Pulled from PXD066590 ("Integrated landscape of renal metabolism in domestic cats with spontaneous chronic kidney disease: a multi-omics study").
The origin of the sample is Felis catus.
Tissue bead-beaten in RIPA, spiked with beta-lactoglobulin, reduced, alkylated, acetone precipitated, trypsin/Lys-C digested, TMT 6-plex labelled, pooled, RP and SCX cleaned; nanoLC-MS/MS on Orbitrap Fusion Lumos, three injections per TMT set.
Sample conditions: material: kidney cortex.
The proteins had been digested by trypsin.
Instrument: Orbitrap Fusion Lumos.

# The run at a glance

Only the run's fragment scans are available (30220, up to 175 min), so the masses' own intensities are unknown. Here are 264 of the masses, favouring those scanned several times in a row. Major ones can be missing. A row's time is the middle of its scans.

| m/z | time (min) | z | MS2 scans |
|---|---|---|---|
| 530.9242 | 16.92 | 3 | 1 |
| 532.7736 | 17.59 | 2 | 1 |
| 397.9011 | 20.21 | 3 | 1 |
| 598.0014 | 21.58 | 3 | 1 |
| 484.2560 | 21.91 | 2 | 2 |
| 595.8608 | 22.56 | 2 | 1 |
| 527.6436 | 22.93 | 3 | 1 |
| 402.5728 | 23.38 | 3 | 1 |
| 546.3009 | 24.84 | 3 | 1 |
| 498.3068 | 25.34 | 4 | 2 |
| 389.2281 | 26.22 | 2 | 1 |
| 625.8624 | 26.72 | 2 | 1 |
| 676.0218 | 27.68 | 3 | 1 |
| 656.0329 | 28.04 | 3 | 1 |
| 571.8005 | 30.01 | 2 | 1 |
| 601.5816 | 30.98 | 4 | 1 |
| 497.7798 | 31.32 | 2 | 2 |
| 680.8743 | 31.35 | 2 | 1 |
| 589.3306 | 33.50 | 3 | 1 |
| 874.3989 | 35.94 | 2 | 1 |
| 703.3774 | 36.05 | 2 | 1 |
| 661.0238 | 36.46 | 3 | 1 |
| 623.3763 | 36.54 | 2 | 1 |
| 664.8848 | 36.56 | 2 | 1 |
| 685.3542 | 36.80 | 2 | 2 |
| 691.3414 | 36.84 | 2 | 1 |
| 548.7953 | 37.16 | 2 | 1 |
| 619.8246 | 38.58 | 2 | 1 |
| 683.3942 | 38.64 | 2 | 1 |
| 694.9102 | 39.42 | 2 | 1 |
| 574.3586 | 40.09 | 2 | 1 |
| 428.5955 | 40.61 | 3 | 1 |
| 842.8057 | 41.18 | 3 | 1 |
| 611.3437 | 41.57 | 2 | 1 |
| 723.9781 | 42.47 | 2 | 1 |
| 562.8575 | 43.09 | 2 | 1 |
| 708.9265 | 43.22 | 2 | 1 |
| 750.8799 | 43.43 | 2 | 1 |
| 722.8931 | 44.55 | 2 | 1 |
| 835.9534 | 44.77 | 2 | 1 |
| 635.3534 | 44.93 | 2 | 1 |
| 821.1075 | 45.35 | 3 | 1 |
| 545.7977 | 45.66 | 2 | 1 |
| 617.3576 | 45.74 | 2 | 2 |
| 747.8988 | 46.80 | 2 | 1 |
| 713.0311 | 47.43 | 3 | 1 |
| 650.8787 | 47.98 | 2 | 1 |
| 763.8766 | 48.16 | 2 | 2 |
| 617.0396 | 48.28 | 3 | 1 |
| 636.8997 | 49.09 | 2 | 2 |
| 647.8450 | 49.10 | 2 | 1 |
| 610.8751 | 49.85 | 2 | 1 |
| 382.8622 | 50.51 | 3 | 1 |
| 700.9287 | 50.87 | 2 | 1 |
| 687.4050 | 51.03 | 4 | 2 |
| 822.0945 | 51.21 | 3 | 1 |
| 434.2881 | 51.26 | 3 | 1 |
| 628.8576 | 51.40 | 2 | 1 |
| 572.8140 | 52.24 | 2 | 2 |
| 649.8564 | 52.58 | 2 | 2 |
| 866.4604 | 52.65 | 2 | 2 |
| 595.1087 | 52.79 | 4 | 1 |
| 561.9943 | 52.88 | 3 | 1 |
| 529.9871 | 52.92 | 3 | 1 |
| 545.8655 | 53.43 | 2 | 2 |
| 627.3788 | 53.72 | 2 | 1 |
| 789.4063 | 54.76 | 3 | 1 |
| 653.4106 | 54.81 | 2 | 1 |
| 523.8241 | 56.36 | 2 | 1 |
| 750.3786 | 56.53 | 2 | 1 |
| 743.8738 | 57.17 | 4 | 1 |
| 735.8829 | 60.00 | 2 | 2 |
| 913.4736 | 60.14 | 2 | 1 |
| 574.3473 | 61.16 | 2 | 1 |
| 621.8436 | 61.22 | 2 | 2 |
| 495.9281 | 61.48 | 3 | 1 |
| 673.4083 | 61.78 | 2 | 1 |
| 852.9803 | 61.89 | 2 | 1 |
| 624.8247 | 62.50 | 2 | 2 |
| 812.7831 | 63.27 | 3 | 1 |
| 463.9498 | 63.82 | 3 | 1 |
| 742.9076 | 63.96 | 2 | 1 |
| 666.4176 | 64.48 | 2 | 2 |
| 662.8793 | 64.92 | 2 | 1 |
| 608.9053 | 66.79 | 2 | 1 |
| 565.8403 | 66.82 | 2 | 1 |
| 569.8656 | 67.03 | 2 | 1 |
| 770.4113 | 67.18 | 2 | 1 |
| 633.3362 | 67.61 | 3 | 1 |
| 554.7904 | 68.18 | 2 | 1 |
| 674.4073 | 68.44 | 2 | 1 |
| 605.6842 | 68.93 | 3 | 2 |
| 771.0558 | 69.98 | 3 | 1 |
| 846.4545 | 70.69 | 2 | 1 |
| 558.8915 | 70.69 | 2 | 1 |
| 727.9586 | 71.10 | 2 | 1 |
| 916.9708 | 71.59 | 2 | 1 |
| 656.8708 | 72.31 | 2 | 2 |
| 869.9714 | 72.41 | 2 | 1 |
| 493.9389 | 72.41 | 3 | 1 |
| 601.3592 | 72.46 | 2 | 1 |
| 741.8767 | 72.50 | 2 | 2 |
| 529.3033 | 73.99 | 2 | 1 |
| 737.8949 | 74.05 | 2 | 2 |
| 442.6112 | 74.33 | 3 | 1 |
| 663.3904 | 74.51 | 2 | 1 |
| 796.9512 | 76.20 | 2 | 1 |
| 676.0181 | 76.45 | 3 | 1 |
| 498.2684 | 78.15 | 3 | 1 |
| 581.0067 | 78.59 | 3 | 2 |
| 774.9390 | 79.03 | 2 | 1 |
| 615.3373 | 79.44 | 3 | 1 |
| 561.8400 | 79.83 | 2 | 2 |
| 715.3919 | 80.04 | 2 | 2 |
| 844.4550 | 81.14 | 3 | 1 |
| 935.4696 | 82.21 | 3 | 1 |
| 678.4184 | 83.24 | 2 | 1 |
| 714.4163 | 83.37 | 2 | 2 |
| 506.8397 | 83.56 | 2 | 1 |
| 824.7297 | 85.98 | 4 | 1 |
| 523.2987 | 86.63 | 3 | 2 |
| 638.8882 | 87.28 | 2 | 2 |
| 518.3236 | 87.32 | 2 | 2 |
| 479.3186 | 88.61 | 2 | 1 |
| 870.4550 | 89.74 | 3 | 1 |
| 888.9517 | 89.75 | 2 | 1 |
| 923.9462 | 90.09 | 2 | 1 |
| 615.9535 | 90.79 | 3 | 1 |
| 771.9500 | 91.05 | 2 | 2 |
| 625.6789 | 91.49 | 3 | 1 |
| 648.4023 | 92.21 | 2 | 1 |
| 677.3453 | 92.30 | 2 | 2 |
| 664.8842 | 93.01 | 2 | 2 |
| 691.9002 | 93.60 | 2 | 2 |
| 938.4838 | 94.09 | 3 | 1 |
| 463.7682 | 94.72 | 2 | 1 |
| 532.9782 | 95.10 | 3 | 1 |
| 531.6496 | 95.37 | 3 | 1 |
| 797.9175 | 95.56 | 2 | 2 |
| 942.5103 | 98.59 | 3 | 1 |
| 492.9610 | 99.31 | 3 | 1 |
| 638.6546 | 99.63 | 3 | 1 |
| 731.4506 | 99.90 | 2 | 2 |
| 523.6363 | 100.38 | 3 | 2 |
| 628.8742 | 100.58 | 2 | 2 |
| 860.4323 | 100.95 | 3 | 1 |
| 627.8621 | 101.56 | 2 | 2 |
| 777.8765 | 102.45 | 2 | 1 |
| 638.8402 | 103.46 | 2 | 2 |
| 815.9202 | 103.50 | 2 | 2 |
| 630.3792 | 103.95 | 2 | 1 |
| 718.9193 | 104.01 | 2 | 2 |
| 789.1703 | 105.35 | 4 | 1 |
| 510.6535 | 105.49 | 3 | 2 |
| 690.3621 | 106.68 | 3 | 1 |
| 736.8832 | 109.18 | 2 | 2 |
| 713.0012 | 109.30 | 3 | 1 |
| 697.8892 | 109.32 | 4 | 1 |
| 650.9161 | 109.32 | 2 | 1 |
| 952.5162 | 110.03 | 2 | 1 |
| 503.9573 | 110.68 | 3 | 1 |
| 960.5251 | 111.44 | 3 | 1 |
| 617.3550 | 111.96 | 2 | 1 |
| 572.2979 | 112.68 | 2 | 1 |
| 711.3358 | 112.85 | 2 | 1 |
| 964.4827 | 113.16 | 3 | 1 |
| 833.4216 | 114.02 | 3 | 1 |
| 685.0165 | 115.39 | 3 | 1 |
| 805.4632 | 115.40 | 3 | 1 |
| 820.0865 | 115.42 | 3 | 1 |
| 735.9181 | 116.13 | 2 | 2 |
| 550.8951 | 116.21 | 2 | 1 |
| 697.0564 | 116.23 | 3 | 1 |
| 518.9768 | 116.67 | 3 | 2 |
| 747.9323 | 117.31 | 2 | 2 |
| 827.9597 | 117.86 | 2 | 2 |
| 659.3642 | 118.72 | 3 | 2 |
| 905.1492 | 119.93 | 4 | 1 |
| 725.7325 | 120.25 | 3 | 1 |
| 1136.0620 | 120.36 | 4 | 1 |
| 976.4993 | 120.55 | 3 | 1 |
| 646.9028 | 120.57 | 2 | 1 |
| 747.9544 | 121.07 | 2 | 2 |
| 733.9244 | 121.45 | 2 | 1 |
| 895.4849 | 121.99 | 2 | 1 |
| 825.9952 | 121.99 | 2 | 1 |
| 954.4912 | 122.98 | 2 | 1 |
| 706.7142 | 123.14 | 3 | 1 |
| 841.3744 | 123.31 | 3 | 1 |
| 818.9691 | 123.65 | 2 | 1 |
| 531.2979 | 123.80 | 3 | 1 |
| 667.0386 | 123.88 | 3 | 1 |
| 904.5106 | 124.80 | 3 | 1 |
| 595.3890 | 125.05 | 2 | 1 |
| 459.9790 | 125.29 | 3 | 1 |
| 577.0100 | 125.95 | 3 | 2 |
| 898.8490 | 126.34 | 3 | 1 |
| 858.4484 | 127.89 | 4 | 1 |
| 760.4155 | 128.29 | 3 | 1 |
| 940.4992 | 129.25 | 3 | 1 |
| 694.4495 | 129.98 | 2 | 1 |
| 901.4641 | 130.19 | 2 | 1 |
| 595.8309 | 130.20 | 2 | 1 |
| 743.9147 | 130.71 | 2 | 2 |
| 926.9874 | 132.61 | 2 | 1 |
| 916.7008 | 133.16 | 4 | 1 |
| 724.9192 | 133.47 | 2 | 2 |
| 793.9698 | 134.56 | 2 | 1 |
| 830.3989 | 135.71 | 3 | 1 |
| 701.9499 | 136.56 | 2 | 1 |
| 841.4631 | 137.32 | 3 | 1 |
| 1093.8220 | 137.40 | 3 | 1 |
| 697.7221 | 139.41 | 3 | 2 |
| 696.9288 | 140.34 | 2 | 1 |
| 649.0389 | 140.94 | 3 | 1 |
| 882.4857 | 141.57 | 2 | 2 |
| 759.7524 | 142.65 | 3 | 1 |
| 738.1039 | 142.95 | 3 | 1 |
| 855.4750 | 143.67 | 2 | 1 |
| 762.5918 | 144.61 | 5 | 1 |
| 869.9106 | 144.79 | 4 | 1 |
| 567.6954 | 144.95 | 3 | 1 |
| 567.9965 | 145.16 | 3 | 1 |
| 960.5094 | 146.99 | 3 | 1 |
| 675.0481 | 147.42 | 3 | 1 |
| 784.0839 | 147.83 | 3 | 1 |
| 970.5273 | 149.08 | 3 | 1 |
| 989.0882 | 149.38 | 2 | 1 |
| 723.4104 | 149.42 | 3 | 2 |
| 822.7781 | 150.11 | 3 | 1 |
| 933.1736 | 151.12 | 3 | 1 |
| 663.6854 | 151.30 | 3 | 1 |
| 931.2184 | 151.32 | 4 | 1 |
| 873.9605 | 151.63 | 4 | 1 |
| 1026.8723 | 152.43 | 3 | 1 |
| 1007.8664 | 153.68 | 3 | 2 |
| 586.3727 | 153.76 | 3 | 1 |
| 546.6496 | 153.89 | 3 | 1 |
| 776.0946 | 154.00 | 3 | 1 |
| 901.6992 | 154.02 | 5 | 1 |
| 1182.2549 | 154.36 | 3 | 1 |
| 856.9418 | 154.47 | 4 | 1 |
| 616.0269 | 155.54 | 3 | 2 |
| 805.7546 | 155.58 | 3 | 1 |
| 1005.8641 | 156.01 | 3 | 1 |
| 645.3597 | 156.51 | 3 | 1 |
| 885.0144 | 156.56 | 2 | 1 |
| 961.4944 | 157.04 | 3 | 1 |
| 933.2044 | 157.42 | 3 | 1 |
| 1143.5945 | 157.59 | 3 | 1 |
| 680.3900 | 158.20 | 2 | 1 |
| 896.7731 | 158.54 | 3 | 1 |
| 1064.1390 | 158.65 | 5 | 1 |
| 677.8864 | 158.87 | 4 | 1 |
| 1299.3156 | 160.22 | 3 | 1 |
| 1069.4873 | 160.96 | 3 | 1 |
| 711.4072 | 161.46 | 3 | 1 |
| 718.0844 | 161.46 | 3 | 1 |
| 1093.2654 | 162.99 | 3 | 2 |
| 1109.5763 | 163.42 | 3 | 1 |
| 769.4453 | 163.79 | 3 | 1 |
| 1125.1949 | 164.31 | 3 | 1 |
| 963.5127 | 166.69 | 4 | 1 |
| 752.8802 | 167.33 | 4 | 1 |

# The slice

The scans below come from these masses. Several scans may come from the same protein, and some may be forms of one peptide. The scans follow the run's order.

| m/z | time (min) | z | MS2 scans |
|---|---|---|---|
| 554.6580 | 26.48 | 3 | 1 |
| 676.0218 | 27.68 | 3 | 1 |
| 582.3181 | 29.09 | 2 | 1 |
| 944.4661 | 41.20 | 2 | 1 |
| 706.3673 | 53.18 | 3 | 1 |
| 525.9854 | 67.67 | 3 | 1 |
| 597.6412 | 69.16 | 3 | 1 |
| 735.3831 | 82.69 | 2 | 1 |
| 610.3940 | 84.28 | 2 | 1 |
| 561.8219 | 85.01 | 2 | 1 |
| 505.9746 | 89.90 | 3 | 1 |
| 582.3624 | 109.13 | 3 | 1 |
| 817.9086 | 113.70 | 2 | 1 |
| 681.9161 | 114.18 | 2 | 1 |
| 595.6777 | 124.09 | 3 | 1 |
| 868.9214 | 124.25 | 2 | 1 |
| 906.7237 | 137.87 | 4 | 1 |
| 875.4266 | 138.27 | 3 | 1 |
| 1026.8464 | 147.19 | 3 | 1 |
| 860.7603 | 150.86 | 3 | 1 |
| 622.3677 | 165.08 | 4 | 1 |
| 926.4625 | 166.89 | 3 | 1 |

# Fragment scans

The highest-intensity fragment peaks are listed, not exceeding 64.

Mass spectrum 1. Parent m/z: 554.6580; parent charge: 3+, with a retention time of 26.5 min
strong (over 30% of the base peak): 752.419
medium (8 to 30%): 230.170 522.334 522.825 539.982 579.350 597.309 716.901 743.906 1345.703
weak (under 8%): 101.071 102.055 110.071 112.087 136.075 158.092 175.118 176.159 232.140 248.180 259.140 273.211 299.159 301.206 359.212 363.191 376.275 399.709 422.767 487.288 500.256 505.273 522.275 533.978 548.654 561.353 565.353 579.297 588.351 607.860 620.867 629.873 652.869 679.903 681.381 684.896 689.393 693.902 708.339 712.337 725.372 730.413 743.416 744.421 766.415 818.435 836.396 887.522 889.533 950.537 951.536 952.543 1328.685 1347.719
Assigned peaks: 175.118 -> y1 +R, 505.273 -> y4 +TQT, 689.393 -> y6 +AL, 818.435 -> y7 +E, 588.351 -> y8 2+ +K(tmt), 652.869 -> y9 2+ +E, 681.381 -> y10 2+ +G, 301.206 -> b1 +(tmt)-A, 422.767 -> b4 2+ +GEK(tmt), 487.288 -> b5 2+ +E, 579.350 -> b7 2+ +AL, 629.873 -> b8 2+ +T, 693.902 -> b9 2+ +Q, 744.421 -> b10 2+ +T, 158.092 -> y1-NH3, 259.140 -> y2-NH3, 620.867 -> b8-H2O 2+, 684.896 -> b9-H2O 2+, 273.211 -> a1, 548.654 -> prec-H2O 3+, 101.071 -> Imm-Q, 102.055 -> Imm-E, 112.087 -> Imm-R-NH3, 230.170 -> whole tag
Possible sequences:
- (tmt)-AGEK(tmt)EALTQTR (99%)

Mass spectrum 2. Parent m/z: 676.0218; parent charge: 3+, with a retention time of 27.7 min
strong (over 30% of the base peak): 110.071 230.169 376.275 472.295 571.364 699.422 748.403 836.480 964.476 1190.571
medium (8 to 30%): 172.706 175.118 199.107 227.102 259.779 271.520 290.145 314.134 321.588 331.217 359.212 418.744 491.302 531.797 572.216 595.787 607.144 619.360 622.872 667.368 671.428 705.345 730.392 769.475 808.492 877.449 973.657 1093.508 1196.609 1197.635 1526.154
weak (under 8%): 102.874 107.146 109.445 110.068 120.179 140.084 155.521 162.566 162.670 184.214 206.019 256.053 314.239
Assigned peaks: 376.275 -> y1 +K(tmt), 491.302 -> y2 +D, 619.360 -> y3 +Q, 748.403 -> y4 +E, 877.449 -> y5 +E, 964.476 -> y6 +S, 1093.508 -> y7 +E, 1190.571 -> y8 +P, 595.787 -> y8 2+, 359.212 -> b1 +(tmt)-E, 472.295 -> b2 +L, 571.364 -> b3 +V, 699.422 -> b4 +Q, 836.480 -> b5 +H, 418.744 -> b5 2+, 531.797 -> b7 2+ +PE, 730.392 -> y4-H2O, 331.217 -> a1, 671.428 -> a4, 199.107 -> int. PE-CO, 227.102 -> int. PE, 314.134 -> int. PES, 572.216 -> int. PESEE, 110.071 -> Imm-H, 230.169 -> whole tag
Possible sequences:
- (tmt)-ELVQHPESEEQDK(tmt) (99%)

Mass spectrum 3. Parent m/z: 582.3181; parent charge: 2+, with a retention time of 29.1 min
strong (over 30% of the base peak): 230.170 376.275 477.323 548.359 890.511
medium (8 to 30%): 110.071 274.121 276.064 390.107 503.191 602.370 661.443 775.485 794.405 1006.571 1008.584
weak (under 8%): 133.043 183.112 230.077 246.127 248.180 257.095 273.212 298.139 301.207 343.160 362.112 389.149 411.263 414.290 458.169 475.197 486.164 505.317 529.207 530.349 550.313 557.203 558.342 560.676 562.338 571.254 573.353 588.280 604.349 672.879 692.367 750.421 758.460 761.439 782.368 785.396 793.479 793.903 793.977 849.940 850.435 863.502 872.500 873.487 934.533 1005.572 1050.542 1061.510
Assigned peaks: 376.275 -> y1 +K(tmt), 477.323 -> y2 +T, 548.359 -> y3 +A, 661.443 -> y4 +L, 775.485 -> y5 +N, 890.511 -> y6 +D, 1050.542 -> y7 +C(cam), 274.121 -> b2 +IC(cam), 389.149 -> b3 +D, 503.191 -> b4 +N, 530.349 -> y3-H2O, 758.460 -> y5-NH3, 872.500 -> y6-H2O, 873.487 -> y6-NH3, 486.164 -> b4-NH3, 246.127 -> a2, 475.197 -> a4, 230.077 -> int. DN, 276.064 -> int. C(cam)D, 343.160 -> int. DNL, 390.107 -> int. C(cam)DN, 133.043 -> Imm-C(cam), 230.170 -> whole tag
Possible sequences:
- IC(cam)DNLATK(tmt) (99%)

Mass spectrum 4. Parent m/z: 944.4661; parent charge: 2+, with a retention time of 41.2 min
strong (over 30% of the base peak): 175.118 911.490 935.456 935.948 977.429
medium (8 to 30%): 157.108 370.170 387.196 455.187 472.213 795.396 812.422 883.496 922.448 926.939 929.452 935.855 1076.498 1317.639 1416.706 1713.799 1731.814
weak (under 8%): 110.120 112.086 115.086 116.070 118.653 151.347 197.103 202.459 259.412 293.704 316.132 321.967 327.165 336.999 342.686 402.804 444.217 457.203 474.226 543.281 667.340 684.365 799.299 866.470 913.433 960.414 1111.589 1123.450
Assigned peaks: 175.118 -> y1 +R, 387.196 -> y3 +PD, 474.226 -> y4 +S, 977.429 -> y9, 1076.498 -> y10 +V, 1317.639 -> y12 +LQ, 1416.706 -> y13 +V, 1731.814 -> y16 +GEE, 472.213 -> b4, 684.365 -> b6 +VL, 812.422 -> b7 +Q, 911.490 -> b8 +V, 1713.799 -> b16, 157.108 -> y1-H2O, 370.170 -> y3-NH3, 457.203 -> y4-NH3, 197.103 -> b2-NH3, 455.187 -> b4-NH3, 667.340 -> b6-NH3, 795.396 -> b7-NH3, 444.217 -> a4, 883.496 -> a8, 935.456 -> prec-H2O 2+, 935.948 -> prec-NH3 2+, 316.132 -> int. PMS, 112.086 -> Imm-R-NH3
Possible sequences:
- RGEEVLQVPMSSTSPDR (99%)

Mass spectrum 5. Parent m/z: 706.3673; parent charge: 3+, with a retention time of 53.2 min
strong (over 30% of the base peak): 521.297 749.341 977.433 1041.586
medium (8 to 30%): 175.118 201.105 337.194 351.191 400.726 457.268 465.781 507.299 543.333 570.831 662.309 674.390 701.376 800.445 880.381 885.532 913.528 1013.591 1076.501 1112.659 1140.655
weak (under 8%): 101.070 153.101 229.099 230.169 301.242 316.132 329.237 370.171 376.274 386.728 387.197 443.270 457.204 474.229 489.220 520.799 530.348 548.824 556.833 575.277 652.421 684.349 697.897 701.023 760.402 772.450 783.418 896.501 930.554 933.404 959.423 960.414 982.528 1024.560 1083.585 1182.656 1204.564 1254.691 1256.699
Relative to scan 4, the neutral mass is about 229.16 Da heavier. Recurring here: scan 4's y1, y3, y4, y9 and y10. Moved by the same mass: scan 4's b4 to 701.376, b6 to 913.528, b7 to 1041.586, b8 to 1140.655.
Assigned peaks: 175.118 -> y1 +R, 387.197 -> y3 +PD, 474.229 -> y4 +S, 575.277 -> y5 +T, 662.309 -> y6 +S, 749.341 -> y7 +S, 880.381 -> y8 +M, 977.433 -> y9 +P, 489.220 -> y9 2+, 1076.501 -> y10 +V, 1204.564 -> y11 +Q, 701.376 -> b4, 351.191 -> b4 2+, 800.445 -> b5 +V, 400.726 -> b5 2+, 913.528 -> b6 +L, 457.268 -> b6 2+, 1041.586 -> b7 +Q, 521.297 -> b7 2+, 1140.655 -> b8 +V, 570.831 -> b8 2+, 370.171 -> y3-NH3, 457.204 -> y4-NH3, 959.423 -> y9-H2O, 960.414 -> y9-NH3, 684.349 -> b4-NH3, 783.418 -> b5-NH3, 896.501 -> b6-NH3, 1024.560 -> b7-NH3, 772.450 -> a5, 885.532 -> a6, 1013.591 -> a7, 1112.659 -> a8, 201.105 -> int. PM-CO, 229.099 -> int. PM, 316.132 -> int. PMS, 101.070 -> Imm-Q, 230.169 -> whole tag
Possible sequences:
- (tmt)-RGEEVLQVPMSSTSPDR (99%)

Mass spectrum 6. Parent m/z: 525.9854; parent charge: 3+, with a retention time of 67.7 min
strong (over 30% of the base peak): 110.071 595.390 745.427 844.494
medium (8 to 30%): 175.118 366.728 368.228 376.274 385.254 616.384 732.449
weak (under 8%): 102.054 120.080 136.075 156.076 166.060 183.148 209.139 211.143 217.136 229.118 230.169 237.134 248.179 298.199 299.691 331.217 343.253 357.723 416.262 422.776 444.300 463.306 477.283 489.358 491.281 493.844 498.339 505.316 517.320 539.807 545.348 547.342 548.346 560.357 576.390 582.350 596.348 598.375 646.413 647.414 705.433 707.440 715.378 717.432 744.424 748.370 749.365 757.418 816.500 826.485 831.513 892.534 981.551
Assigned peaks: 175.118 -> y1 +R, 385.254 -> y3 +PL, 498.339 -> y4 +I, 595.390 -> y5 +P, 298.199 -> y5 2+, 732.449 -> y6 +H, 366.728 -> y6 2+, 831.513 -> y7 +V, 416.262 -> y7 2+, 331.217 -> b1 +(tmt)-T, 444.300 -> b2 +I, 545.348 -> b3 +T, 616.384 -> b4 +A, 745.427 -> b5 +E, 844.494 -> b6 +V, 981.551 -> b7 +H, 491.281 -> b7 2+, 539.807 -> b8 2+ +P, 596.348 -> b9 2+ +I, 368.228 -> y3-NH3, 598.375 -> b4-H2O, 826.485 -> b6-H2O, 717.432 -> a5, 816.500 -> a6, 183.148 -> int. PI-CO, 209.139 -> int. VH-CO, 211.143 -> int. PI, 229.118 -> int. EV, 237.134 -> int. VH, 102.054 -> Imm-E, 110.071 -> Imm-H, 230.169 -> whole tag
Possible sequences:
- (tmt)-TITAEVHPIPLR (99%)

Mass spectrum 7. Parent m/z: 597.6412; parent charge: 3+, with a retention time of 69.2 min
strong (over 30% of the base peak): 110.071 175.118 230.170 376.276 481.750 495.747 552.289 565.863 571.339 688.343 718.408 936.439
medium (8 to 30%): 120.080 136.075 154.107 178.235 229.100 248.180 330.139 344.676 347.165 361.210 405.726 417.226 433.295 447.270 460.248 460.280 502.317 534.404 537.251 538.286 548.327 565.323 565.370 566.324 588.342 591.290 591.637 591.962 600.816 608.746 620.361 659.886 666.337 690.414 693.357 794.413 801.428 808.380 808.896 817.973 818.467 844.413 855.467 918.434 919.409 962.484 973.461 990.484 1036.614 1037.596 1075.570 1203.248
Assigned peaks: 175.118 -> y1 +R, 347.165 -> y3 +GD, 460.248 -> y4 +I, 591.290 -> y5 +M, 688.343 -> y6 +P, 344.676 -> y6 2+, 801.428 -> y7 +L, 990.484 -> b7, 495.747 -> b7 2+, 552.289 -> b8 2+ +L, 600.816 -> b9 2+ +P, 666.337 -> b10 2+ +M, 808.896 -> b13 2+ +IGD, 330.139 -> y3-NH3, 844.413 -> b6-NH3, 973.461 -> b7-NH3, 962.484 -> a7, 591.637 -> prec-H2O 3+, 591.962 -> prec-NH3 3+, 230.170 -> whole tag
Possible sequences:
- (tmt)-REGMGTELPMIGDR (90%)

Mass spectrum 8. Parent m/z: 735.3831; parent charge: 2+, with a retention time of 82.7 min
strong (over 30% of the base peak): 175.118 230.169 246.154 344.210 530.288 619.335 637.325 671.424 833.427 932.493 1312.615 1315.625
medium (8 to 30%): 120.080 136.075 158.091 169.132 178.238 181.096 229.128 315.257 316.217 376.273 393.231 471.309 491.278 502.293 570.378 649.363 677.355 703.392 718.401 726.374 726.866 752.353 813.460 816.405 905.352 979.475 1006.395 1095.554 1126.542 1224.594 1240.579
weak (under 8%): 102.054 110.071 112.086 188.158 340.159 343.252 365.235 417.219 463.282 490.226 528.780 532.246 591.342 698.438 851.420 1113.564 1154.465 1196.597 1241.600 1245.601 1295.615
Assigned peaks: 175.118 -> y1 +R, 246.154 -> y2 +A, 637.325 -> y5 +VYE, 752.353 -> y6 +D, 851.420 -> y7 +V, 979.475 -> y8 +Q, 1126.542 -> y9 +F, 344.210 -> b1 +(tmt)-N, 491.278 -> b2 +F, 619.335 -> b3 +Q, 718.401 -> b4 +V, 833.427 -> b5 +D, 932.493 -> b6 +V, 1095.554 -> b7 +Y, 1224.594 -> b8 +E, 158.091 -> y1-NH3, 229.128 -> y2-NH3, 816.405 -> b5-NH3, 316.217 -> a1, 463.282 -> a2, 591.342 -> a3, 1196.597 -> a8, 726.374 -> prec-H2O 2+, 726.866 -> prec-NH3 2+, 490.226 -> int. FQVD, 102.054 -> Imm-E, 112.086 -> Imm-R-NH3, 120.080 -> Imm-F, 136.075 -> Imm-Y, 230.169 -> whole tag
Possible sequences:
- (tmt)-NFQVDVYEAR (99%)

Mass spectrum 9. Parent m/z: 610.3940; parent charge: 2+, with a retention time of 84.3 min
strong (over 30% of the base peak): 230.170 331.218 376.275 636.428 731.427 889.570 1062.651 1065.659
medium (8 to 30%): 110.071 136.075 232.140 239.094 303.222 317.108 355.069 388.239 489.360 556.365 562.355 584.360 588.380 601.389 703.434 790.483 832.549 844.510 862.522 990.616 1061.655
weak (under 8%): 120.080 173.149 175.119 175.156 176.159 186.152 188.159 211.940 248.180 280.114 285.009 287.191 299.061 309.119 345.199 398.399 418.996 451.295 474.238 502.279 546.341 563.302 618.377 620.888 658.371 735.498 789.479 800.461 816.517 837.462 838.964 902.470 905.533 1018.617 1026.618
Assigned peaks: 376.275 -> y1 +K(tmt), 489.360 -> y2 +L, 636.428 -> y3 +F, 735.498 -> y4 +V, 832.549 -> y5 +P, 889.570 -> y6 +G, 331.218 -> b1 +(tmt)-T, 388.239 -> b2 +G, 584.360 -> b4 +PV, 731.427 -> b5 +F, 844.510 -> b6 +L, 303.222 -> a1, 556.365 -> a4, 703.434 -> a5, 816.517 -> a6, 601.389 -> prec-H2O 2+, 120.080 -> Imm-F, 230.170 -> whole tag
Possible sequences:
- (tmt)-TGPVFLK(tmt) (99%)

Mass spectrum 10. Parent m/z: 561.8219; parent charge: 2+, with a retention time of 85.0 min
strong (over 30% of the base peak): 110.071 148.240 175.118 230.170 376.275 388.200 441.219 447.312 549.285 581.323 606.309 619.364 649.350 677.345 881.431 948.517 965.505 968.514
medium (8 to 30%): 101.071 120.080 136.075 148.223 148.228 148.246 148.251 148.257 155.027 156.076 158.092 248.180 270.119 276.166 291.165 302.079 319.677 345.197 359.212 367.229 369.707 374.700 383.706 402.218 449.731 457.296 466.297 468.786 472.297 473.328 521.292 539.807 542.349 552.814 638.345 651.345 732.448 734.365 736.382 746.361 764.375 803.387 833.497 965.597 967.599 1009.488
Assigned peaks: 175.118 -> y1 +R, 651.345 -> y5, 359.212 -> b1 +(tmt)-E, 472.297 -> b2 +L, 619.364 -> b3 +F, 732.448 -> b4 +L, 833.497 -> b5 +T, 948.517 -> b6 +D, 158.092 -> y1-NH3, 552.814 -> prec-H2O 2+, 120.080 -> Imm-F, 230.170 -> whole tag
Possible sequences:
- (tmt)-ELFLTDR (70%)

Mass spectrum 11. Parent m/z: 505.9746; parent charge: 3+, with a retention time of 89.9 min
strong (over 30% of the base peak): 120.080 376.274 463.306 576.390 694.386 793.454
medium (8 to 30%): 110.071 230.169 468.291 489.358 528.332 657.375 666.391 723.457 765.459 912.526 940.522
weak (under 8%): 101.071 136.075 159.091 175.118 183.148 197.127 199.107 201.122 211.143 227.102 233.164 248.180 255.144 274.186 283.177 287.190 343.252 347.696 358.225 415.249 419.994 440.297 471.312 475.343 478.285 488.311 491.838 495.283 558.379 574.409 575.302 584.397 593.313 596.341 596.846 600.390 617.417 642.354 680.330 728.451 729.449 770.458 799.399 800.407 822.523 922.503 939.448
Assigned peaks: 376.274 -> y1 +K(tmt), 463.306 -> y2 +S, 576.390 -> y3 +L, 723.457 -> y4 +F, 822.523 -> y5 +V, 468.291 -> b4, 283.177 -> b5 2+ +P, 694.386 -> b6 +E, 347.696 -> b6 2+, 793.454 -> b7 +V, 940.522 -> b8 +F, 558.379 -> y3-H2O, 922.503 -> b8-H2O, 440.297 -> a4, 666.391 -> a6, 765.459 -> a7, 912.526 -> a8, 183.148 -> int. PL-CO, 199.107 -> int. TP, 201.122 -> int. LS, 211.143 -> int. PL, 227.102 -> int. PE, 120.080 -> Imm-F, 230.169 -> whole tag
Possible sequences:
- RTPLPEVFLSK(tmt) (99%)

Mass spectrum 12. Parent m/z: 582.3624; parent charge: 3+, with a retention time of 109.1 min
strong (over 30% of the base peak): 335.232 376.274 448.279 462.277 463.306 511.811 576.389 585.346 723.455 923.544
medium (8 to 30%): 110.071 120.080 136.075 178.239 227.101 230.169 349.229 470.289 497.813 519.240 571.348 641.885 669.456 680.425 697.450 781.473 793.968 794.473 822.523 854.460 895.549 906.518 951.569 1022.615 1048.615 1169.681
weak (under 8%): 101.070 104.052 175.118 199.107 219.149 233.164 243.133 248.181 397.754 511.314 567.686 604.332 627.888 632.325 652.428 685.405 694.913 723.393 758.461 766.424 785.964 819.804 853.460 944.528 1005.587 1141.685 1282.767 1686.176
Relative to scan 11, the neutral mass is about 229.16 Da heavier. Shared peaks include scan 11's y1, y2, y3, y4 and y5. Moved by the same mass, divided by the ion's charge: scan 11's b4 to 697.450, b5 2+ to 397.754, b6 to 923.544, b6 2+ to 462.277, b7 to 1022.615.
Assigned peaks: 376.274 -> y1 +K(tmt), 463.306 -> y2 +S, 576.389 -> y3 +L, 723.455 -> y4 +F, 822.523 -> y5 +V, 951.569 -> y6 +E, 1048.615 -> y7 +P, 697.450 -> b4, 349.229 -> b4 2+, 397.754 -> b5 2+ +P, 923.544 -> b6 +E, 462.277 -> b6 2+, 1022.615 -> b7 +V, 511.811 -> b7 2+, 1169.681 -> b8 +F, 585.346 -> b8 2+, 1282.767 -> b9 +L, 641.885 -> b9 2+, 685.405 -> b10 2+ +S, 470.289 -> b2-NH3, 680.425 -> b4-NH3, 906.518 -> b6-NH3, 1005.587 -> b7-NH3, 669.456 -> a4, 895.549 -> a6, 1141.685 -> a8, 199.107 -> int. TP, 227.101 -> int. PE, 120.080 -> Imm-F, 230.169 -> whole tag
Possible sequences:
- (tmt)-RTPLPEVFLSK(tmt) (99%)

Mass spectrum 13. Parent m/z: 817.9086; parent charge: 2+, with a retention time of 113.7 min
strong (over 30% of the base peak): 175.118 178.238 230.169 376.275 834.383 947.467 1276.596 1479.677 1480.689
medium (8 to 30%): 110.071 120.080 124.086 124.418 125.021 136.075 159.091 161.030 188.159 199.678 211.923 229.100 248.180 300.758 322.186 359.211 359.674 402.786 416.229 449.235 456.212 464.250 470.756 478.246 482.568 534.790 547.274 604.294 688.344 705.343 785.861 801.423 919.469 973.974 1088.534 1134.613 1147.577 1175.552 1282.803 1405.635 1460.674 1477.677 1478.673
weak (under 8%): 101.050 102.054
Against scan 7, this peptide measures about 156.10 Da lighter. Recurring here: that scan's y1, y6 and y7. Moved by the same mass: scan 7's b7 to 834.383 (b6 here).
Assigned peaks: 175.118 -> y1 +R, 688.344 -> y6, 801.423 -> y7 +L, 1088.534 -> y10 +GTE, 1276.596 -> y12 +GM, 359.211 -> b1 +(tmt)-E, 416.229 -> b2 +G, 547.274 -> b3 +M, 604.294 -> b4 +G, 705.343 -> b5 +T, 834.383 -> b6 +E, 947.467 -> b7 +L, 1175.552 -> b9 +PM, 1460.674 -> b12 +IGD, 919.469 -> a7, 102.054 -> Imm-E, 230.169 -> whole tag
Possible sequences:
- (tmt)-EGMGTELPMIGDR (99%)

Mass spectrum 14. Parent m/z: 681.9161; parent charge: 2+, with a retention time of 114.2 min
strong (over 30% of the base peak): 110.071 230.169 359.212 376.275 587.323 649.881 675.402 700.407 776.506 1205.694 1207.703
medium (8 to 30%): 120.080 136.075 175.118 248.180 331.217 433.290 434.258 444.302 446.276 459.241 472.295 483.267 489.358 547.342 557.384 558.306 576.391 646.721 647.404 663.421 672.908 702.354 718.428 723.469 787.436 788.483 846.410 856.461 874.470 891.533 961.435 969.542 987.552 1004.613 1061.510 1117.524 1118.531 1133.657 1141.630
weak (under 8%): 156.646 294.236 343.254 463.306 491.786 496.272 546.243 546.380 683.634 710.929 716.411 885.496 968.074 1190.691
Assigned peaks: 376.275 -> y1 +K(tmt), 489.358 -> y2 +I, 576.391 -> y3 +S, 663.421 -> y4 +S, 776.506 -> y5 +L, 891.533 -> y6 +D, 1004.613 -> y7 +L, 359.212 -> b1 +(tmt)-E, 472.295 -> b2 +L, 587.323 -> b3 +D, 700.407 -> b4 +L, 787.436 -> b5 +S, 874.470 -> b6 +S, 987.552 -> b7 +I, 856.461 -> b6-H2O, 969.542 -> b7-H2O, 331.217 -> a1, 444.302 -> a2, 672.908 -> prec-H2O 2+, 230.169 -> whole tag
Possible sequences:
- (tmt)-ELDLSSIK(tmt) (99%)

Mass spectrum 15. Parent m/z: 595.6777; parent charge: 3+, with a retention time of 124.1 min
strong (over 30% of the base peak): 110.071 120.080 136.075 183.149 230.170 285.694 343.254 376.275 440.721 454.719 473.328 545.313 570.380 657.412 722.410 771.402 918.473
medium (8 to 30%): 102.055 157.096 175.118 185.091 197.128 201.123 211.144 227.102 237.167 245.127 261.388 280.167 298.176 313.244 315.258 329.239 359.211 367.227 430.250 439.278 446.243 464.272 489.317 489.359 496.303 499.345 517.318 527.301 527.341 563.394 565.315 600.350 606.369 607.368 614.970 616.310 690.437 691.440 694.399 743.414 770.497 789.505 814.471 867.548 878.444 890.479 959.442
Assigned peaks: 376.275 -> y1 +K(tmt), 473.328 -> y2 +P, 237.167 -> y2 2+, 570.380 -> y3 +P, 285.694 -> y3 2+, 657.412 -> y4 +S, 770.497 -> y5 +L, 867.548 -> y6 +P, 359.211 -> b1 +(tmt)-E, 446.243 -> b2 +S, 545.313 -> b3 +V, 771.402 -> b5 +PE, 918.473 -> b6 +F, 527.301 -> b3-H2O, 517.318 -> a3, 743.414 -> a5, 890.479 -> a6, 157.096 -> int. SP-CO, 183.149 -> int. PL-CO, 185.091 -> int. SP, 197.128 -> int. VP, 201.123 -> int. LS, 211.144 -> int. PL, 227.102 -> int. PE, 245.127 -> int. FP, 280.167 -> int. PLS-H2O, 298.176 -> int. PLS, 102.055 -> Imm-E, 120.080 -> Imm-F, 230.170 -> whole tag
Possible sequences:
- (tmt)-ESVPEFPLSPPK(tmt) (99%)

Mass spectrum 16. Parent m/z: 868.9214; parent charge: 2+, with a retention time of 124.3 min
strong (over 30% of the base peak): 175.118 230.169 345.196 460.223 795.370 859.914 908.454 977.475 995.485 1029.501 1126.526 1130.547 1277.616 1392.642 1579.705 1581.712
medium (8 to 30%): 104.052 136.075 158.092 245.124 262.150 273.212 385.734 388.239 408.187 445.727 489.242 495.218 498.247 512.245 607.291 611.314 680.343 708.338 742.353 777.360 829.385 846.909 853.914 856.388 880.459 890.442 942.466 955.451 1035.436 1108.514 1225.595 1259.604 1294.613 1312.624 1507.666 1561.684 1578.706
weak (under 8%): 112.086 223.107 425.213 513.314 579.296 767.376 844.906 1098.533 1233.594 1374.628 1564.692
Assigned peaks: 175.118 -> y1 +R, 262.150 -> y2 +S, 425.213 -> y3 +Y, 512.245 -> y4 +S, 611.314 -> y5 +V, 742.353 -> y6 +M, 829.385 -> y7 +S, 942.466 -> y8 +L, 1029.501 -> y9 +S, 1130.547 -> y10 +T, 1277.616 -> y11 +F, 1392.642 -> y12 +D, 345.196 -> b1 +(tmt)-D, 460.223 -> b2 +D, 607.291 -> b3 +F, 708.338 -> b4 +T, 795.370 -> b5 +S, 908.454 -> b6 +L, 995.485 -> b7 +S, 1126.526 -> b8 +M, 1225.595 -> b9 +V, 1312.624 -> b10 +S, 158.092 -> y1-NH3, 245.124 -> y2-NH3, 408.187 -> y3-NH3, 495.218 -> y4-NH3, 1259.604 -> y11-H2O, 1374.628 -> y12-H2O, 777.360 -> b5-H2O, 890.442 -> b6-H2O, 977.475 -> b7-H2O, 1108.514 -> b8-H2O, 1294.613 -> b10-H2O, 579.296 -> a3, 680.343 -> a4, 767.376 -> a5, 880.459 -> a6, 1098.533 -> a8, 859.914 -> prec-H2O 2+, 104.052 -> Imm-M, 112.086 -> Imm-R-NH3, 136.075 -> Imm-Y, 230.169 -> whole tag
Possible sequences:
- (tmt)-DDFTSLSMVSYSR (99%)

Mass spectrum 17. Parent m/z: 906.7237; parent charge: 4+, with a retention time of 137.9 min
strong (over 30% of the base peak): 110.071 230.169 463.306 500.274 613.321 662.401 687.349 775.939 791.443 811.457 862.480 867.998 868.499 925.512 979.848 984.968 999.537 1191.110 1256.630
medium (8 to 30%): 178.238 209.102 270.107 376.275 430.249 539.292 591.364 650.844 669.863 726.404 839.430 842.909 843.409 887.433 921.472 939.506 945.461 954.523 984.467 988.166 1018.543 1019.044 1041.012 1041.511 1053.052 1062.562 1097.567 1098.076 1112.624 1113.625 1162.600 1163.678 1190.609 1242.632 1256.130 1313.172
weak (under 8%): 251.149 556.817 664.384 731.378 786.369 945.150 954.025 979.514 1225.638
Assigned peaks: 376.275 -> y1 +K(tmt), 463.306 -> y2 +S, 591.364 -> y3 +Q, 662.401 -> y4 +A, 791.443 -> y5 +E, 862.480 -> y6 +A, 999.537 -> y7 +H, 500.274 -> y7 2+, 1112.624 -> y8 +L, 556.817 -> y8 2+, 650.844 -> y10 2+ +GM, 887.433 -> y15 2+, 979.514 -> y26 3+, 430.249 -> b2 +(tmt)-AE, 687.349 -> b5 +AAD, 1225.638 -> b10, 613.321 -> b10 2+, 669.863 -> b11 2+ +I, 726.404 -> b12 2+ +I, 775.939 -> b13 2+ +V, 811.457 -> b14 2+ +A, 867.998 -> b15 2+ +I, 925.512 -> b16 2+ +N(deam), 954.025 -> b17 2+ +G, 1018.543 -> b18 2+ +E, 1190.609 -> b22 2+, 1256.130 -> b23 2+ +M, 1191.110 -> y21-NH3 2+, 939.506 -> b7-NH3, 1053.052 -> b19-H2O 2+, 209.102 -> int. HA, 251.149 -> int. LH, 270.107 -> int. PGD, 110.071 -> Imm-H, 230.169 -> whole tag, 868.499 -> b15 2+ isotope, 954.523 -> b17 2+ isotope, 979.848 -> y26 3+ isotope, 1019.044 -> b18 2+ isotope, 1113.625 -> y8 isotope, 1256.630 -> b23 2+ isotope
Possible sequences:
- (tmt)-AEAADLRPGDIIVAIN(deam)GESAEGMLHAEAQSK(tmt) at M+1 (90%)

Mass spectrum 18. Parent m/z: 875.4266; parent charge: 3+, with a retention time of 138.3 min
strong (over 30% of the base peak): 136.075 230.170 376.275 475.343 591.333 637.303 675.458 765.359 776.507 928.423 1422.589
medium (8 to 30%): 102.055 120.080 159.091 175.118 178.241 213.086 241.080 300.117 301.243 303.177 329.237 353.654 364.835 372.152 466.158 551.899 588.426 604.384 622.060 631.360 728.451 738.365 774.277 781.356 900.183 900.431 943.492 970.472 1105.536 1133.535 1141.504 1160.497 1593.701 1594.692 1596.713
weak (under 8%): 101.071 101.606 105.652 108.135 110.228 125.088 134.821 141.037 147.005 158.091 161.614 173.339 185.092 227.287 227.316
Assigned peaks: 376.275 -> y1 +K(tmt), 475.343 -> y2 +V, 588.426 -> y3 +L, 675.458 -> y4 +S, 776.507 -> y5 +T, 637.303 -> b3 +(tmt)-YED, 765.359 -> b4 +Q, 928.423 -> b5 +Y, 900.431 -> a5, 185.092 -> int. PD-CO, 213.086 -> int. PD, 300.117 -> int. PDS, 101.071 -> Imm-Q, 102.055 -> Imm-E, 120.080 -> Imm-F, 136.075 -> Imm-Y, 230.170 -> whole tag
Possible sequences:
- (tmt)-YEDQYPDSTEEDFTSLVK(tmt) (90%)
Likely co-fragmented peptide: (tmt)-VFDYSEYWEGAR (2+), giving 175.118 -> y1, 303.177 -> y3, 591.333 -> b3, 781.356 -> y6, 970.472 -> b6, 1133.535 -> b7, 1160.497 -> y9, 1422.589 -> y11

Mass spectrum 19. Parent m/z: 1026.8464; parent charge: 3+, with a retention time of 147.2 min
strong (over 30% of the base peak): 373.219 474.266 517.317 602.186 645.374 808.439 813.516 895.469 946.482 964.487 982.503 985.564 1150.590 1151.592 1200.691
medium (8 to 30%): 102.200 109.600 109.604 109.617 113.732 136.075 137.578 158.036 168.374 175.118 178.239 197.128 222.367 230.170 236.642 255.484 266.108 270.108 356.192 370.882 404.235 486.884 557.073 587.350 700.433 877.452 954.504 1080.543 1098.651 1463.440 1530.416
Assigned peaks: 175.118 -> y1 +R, 373.219 -> y3 +PT, 474.266 -> y4 +T, 587.350 -> y5 +L, 700.433 -> y6 +L, 813.516 -> y7 +L, 985.564 -> y9 +GD, 1098.651 -> y10 +L, 404.235 -> b2 +(tmt)-SS, 517.317 -> b3 +L, 645.374 -> b4 +Q, 808.439 -> b5 +Y, 895.469 -> b6 +S, 982.503 -> b7 +S, 1150.590 -> b9 +PA, 356.192 -> y3-NH3, 877.452 -> b6-H2O, 964.487 -> b7-H2O, 954.504 -> a7, 270.108 -> int. PDG, 602.186 -> int. PDGC(cam)GD, 136.075 -> Imm-Y, 230.170 -> whole tag, 1151.592 -> b9 isotope
Possible sequences:
- (tmt)-SSLQYSSPAPDGC(cam)GDQTLGDLLLTPTR (99%)

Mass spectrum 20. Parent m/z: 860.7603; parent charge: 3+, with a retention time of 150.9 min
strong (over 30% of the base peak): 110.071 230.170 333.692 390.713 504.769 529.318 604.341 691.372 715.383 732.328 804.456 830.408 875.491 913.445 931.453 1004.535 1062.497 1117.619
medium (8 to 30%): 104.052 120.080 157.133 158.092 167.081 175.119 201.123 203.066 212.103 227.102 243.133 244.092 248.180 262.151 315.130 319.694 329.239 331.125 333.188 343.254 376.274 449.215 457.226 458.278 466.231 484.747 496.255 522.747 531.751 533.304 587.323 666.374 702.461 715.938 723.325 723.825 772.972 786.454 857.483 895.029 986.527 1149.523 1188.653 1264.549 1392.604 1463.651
Assigned peaks: 175.119 -> y1 +R, 333.188 -> y3 +GT, 533.304 -> y5 +SL, 604.341 -> y6 +A, 691.372 -> y7 +S, 804.456 -> y8 +L, 875.491 -> y9 +A, 1004.535 -> y10 +E, 1117.619 -> y11 +L, 1188.653 -> y12 +A, 329.239 -> b1 +(tmt)-V, 458.278 -> b2 +E, 587.323 -> b3 +E, 715.383 -> b4 +Q, 830.408 -> b5 +D, 931.453 -> b6 +T, 1062.497 -> b7 +M, 1149.523 -> b8 +S, 1264.549 -> b9 +D, 1392.604 -> b10 +Q, 1463.651 -> b11 +A, 158.092 -> y1-NH3, 857.483 -> y9-H2O, 986.527 -> y10-H2O, 913.445 -> b6-H2O, 201.123 -> int. LS, 203.066 -> int. SD, 243.133 -> int. LE, 244.092 -> int. QD, 315.130 -> int. DQA, 331.125 -> int. SDQ, 104.052 -> Imm-M, 230.170 -> whole tag
Possible sequences:
- (tmt)-VEEQDTMSDQALEALSASLGTR (99%)

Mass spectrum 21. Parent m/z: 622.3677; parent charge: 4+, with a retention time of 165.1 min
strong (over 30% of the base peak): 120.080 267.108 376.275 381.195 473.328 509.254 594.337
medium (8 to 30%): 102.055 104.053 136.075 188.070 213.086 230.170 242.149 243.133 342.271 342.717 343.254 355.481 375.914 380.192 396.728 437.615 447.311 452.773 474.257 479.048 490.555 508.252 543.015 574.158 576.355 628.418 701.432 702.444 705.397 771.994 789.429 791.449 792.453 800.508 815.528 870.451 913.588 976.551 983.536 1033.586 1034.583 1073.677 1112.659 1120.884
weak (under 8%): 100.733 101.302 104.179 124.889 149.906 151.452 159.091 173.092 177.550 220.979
Assigned peaks: 376.275 -> y1 +K(tmt), 447.311 -> y2 +A, 576.355 -> y3 +E, 705.397 -> y4 +E, 976.551 -> y7 +SAL, 628.418 -> b4, 800.508 -> b6 +TA, 913.588 -> b7 +I, 102.055 -> Imm-E, 230.170 -> whole tag
Possible sequences:
- (tmt)-VLSVTAIQENLISALEEAK(tmt) (90%)

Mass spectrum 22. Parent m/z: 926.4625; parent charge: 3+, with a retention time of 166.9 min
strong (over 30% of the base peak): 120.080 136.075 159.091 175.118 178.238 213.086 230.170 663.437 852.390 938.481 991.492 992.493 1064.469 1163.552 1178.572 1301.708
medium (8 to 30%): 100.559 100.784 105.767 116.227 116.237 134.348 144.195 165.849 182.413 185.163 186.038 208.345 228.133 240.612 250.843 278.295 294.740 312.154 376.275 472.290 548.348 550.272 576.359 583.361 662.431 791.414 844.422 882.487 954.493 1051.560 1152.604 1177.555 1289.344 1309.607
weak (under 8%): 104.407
Assigned peaks: 175.118 -> y1 +R, 550.272 -> y4 +FNN, 791.414 -> y6 +QI, 938.481 -> y7 +F, 1051.560 -> y8 +I, 1152.604 -> y9 +T, 852.390 -> b6, 1064.469 -> b8 +PD, 954.493 -> y16-H2O 2+, 312.154 -> int. PDV, 120.080 -> Imm-F, 136.075 -> Imm-Y, 230.170 -> whole tag
Possible sequences:
- (tmt)-YSAEGDPDVLAYDTIFQIFNNR (90%)

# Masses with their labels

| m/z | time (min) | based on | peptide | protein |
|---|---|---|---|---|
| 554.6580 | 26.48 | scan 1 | (tmt)-AGEK(tmt)EALTQTR | A1BG |
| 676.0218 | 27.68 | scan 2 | (tmt)-ELVQHPESEEQDK(tmt) | SPP1 |
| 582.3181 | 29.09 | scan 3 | IC(cam)DNLATK(tmt) | Vitamin D-binding protein (A0ABI7XRM3) |
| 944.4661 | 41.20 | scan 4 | RGEEVLQVPMSSTSPDR | A1BG |
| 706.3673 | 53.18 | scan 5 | (tmt)-RGEEVLQVPMSSTSPDR | A1BG |
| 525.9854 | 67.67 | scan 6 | (tmt)-TITAEVHPIPLR | USH1C |
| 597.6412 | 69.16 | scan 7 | (tmt)-REGMGTELPMIGDR | FKBP4 |
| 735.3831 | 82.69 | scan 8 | (tmt)-NFQVDVYEAR | KMO |
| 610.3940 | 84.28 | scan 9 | (tmt)-TGPVFLK(tmt) | KMO |
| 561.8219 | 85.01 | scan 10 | (tmt)-ELFLTDR (uncertain) | USH1C, if the peptide is right |
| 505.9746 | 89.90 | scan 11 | RTPLPEVFLSK(tmt) | Vitamin D-binding protein (A0ABI7XRM3) |
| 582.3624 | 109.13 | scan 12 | (tmt)-RTPLPEVFLSK(tmt) | Vitamin D-binding protein (A0ABI7XRM3) |
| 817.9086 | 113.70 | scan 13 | (tmt)-EGMGTELPMIGDR | FKBP4 |
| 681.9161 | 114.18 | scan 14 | (tmt)-ELDLSSIK(tmt) | CAST |
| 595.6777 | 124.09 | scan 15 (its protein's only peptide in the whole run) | (tmt)-ESVPEFPLSPPK(tmt) | Stathmin (A0ABI8APU2) (rests on one peptide) |
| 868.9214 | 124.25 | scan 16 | (tmt)-DDFTSLSMVSYSR | Vitamin D-binding protein (A0ABI7XRM3) |
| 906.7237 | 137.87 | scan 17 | (tmt)-AEAADLRPGDIIVAIN(deam)GESAEGMLHAEAQSK(tmt) at M+1 | PDZ and LIM domain protein 2 (A0ABI8A1V2) |
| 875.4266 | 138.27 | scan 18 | (tmt)-YEDQYPDSTEEDFTSLVK(tmt) | SPP1 |
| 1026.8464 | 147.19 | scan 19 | (tmt)-SSLQYSSPAPDGC(cam)GDQTLGDLLLTPTR | GART |
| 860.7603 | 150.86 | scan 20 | (tmt)-VEEQDTMSDQALEALSASLGTR | CAST |
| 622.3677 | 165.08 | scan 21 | (tmt)-VLSVTAIQENLISALEEAK(tmt) | GART |
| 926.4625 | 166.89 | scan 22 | (tmt)-YSAEGDPDVLAYDTIFQIFNNR | CASP1 |

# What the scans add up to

- Scans 1, 4 and 5: 2 peptides of Ig-like domain-containing protein (A1BG, A0ABI8APP3). These scans cover residues 249-265 and 445-455 of its 503 residues.
- Scans 2 and 18: 2 peptides of Secreted phosphoprotein 1 (SPP1, A0ABI7YLQ3). These scans cover residues 162-179 and 269-281 of its 299 residues.
- Scans 3, 11, 12 and 16: 3 peptides of Vitamin D-binding protein (GC, A0ABI7XRM3). These scans cover residues 38-50, 285-292 and 353-363 of its 474 residues.
- Scans 7 and 13: 2 peptides of peptidylprolyl isomerase (FKBP4, A0ABI7Z705). These scans cover residues 39-52 of its 464 residues.
- Scans 8 and 9: 2 peptides of Kynurenine 3-monooxygenase (KMO, A0ABI7WF44). These scans cover residues 31-40 and 466-472 of its 477 residues.
- Scans 14 and 20: 2 peptides of Calpastatin (CAST, A0ABI7WUM1). These scans cover residues 365-386 and 391-398 of its 799 residues.
- Scans 19 and 21: 2 peptides of Trifunctional purine biosynthetic protein adenosine-3 (GART, A0ABI7YY15). These scans cover residues 386-404 and 634-660 of its 1009 residues.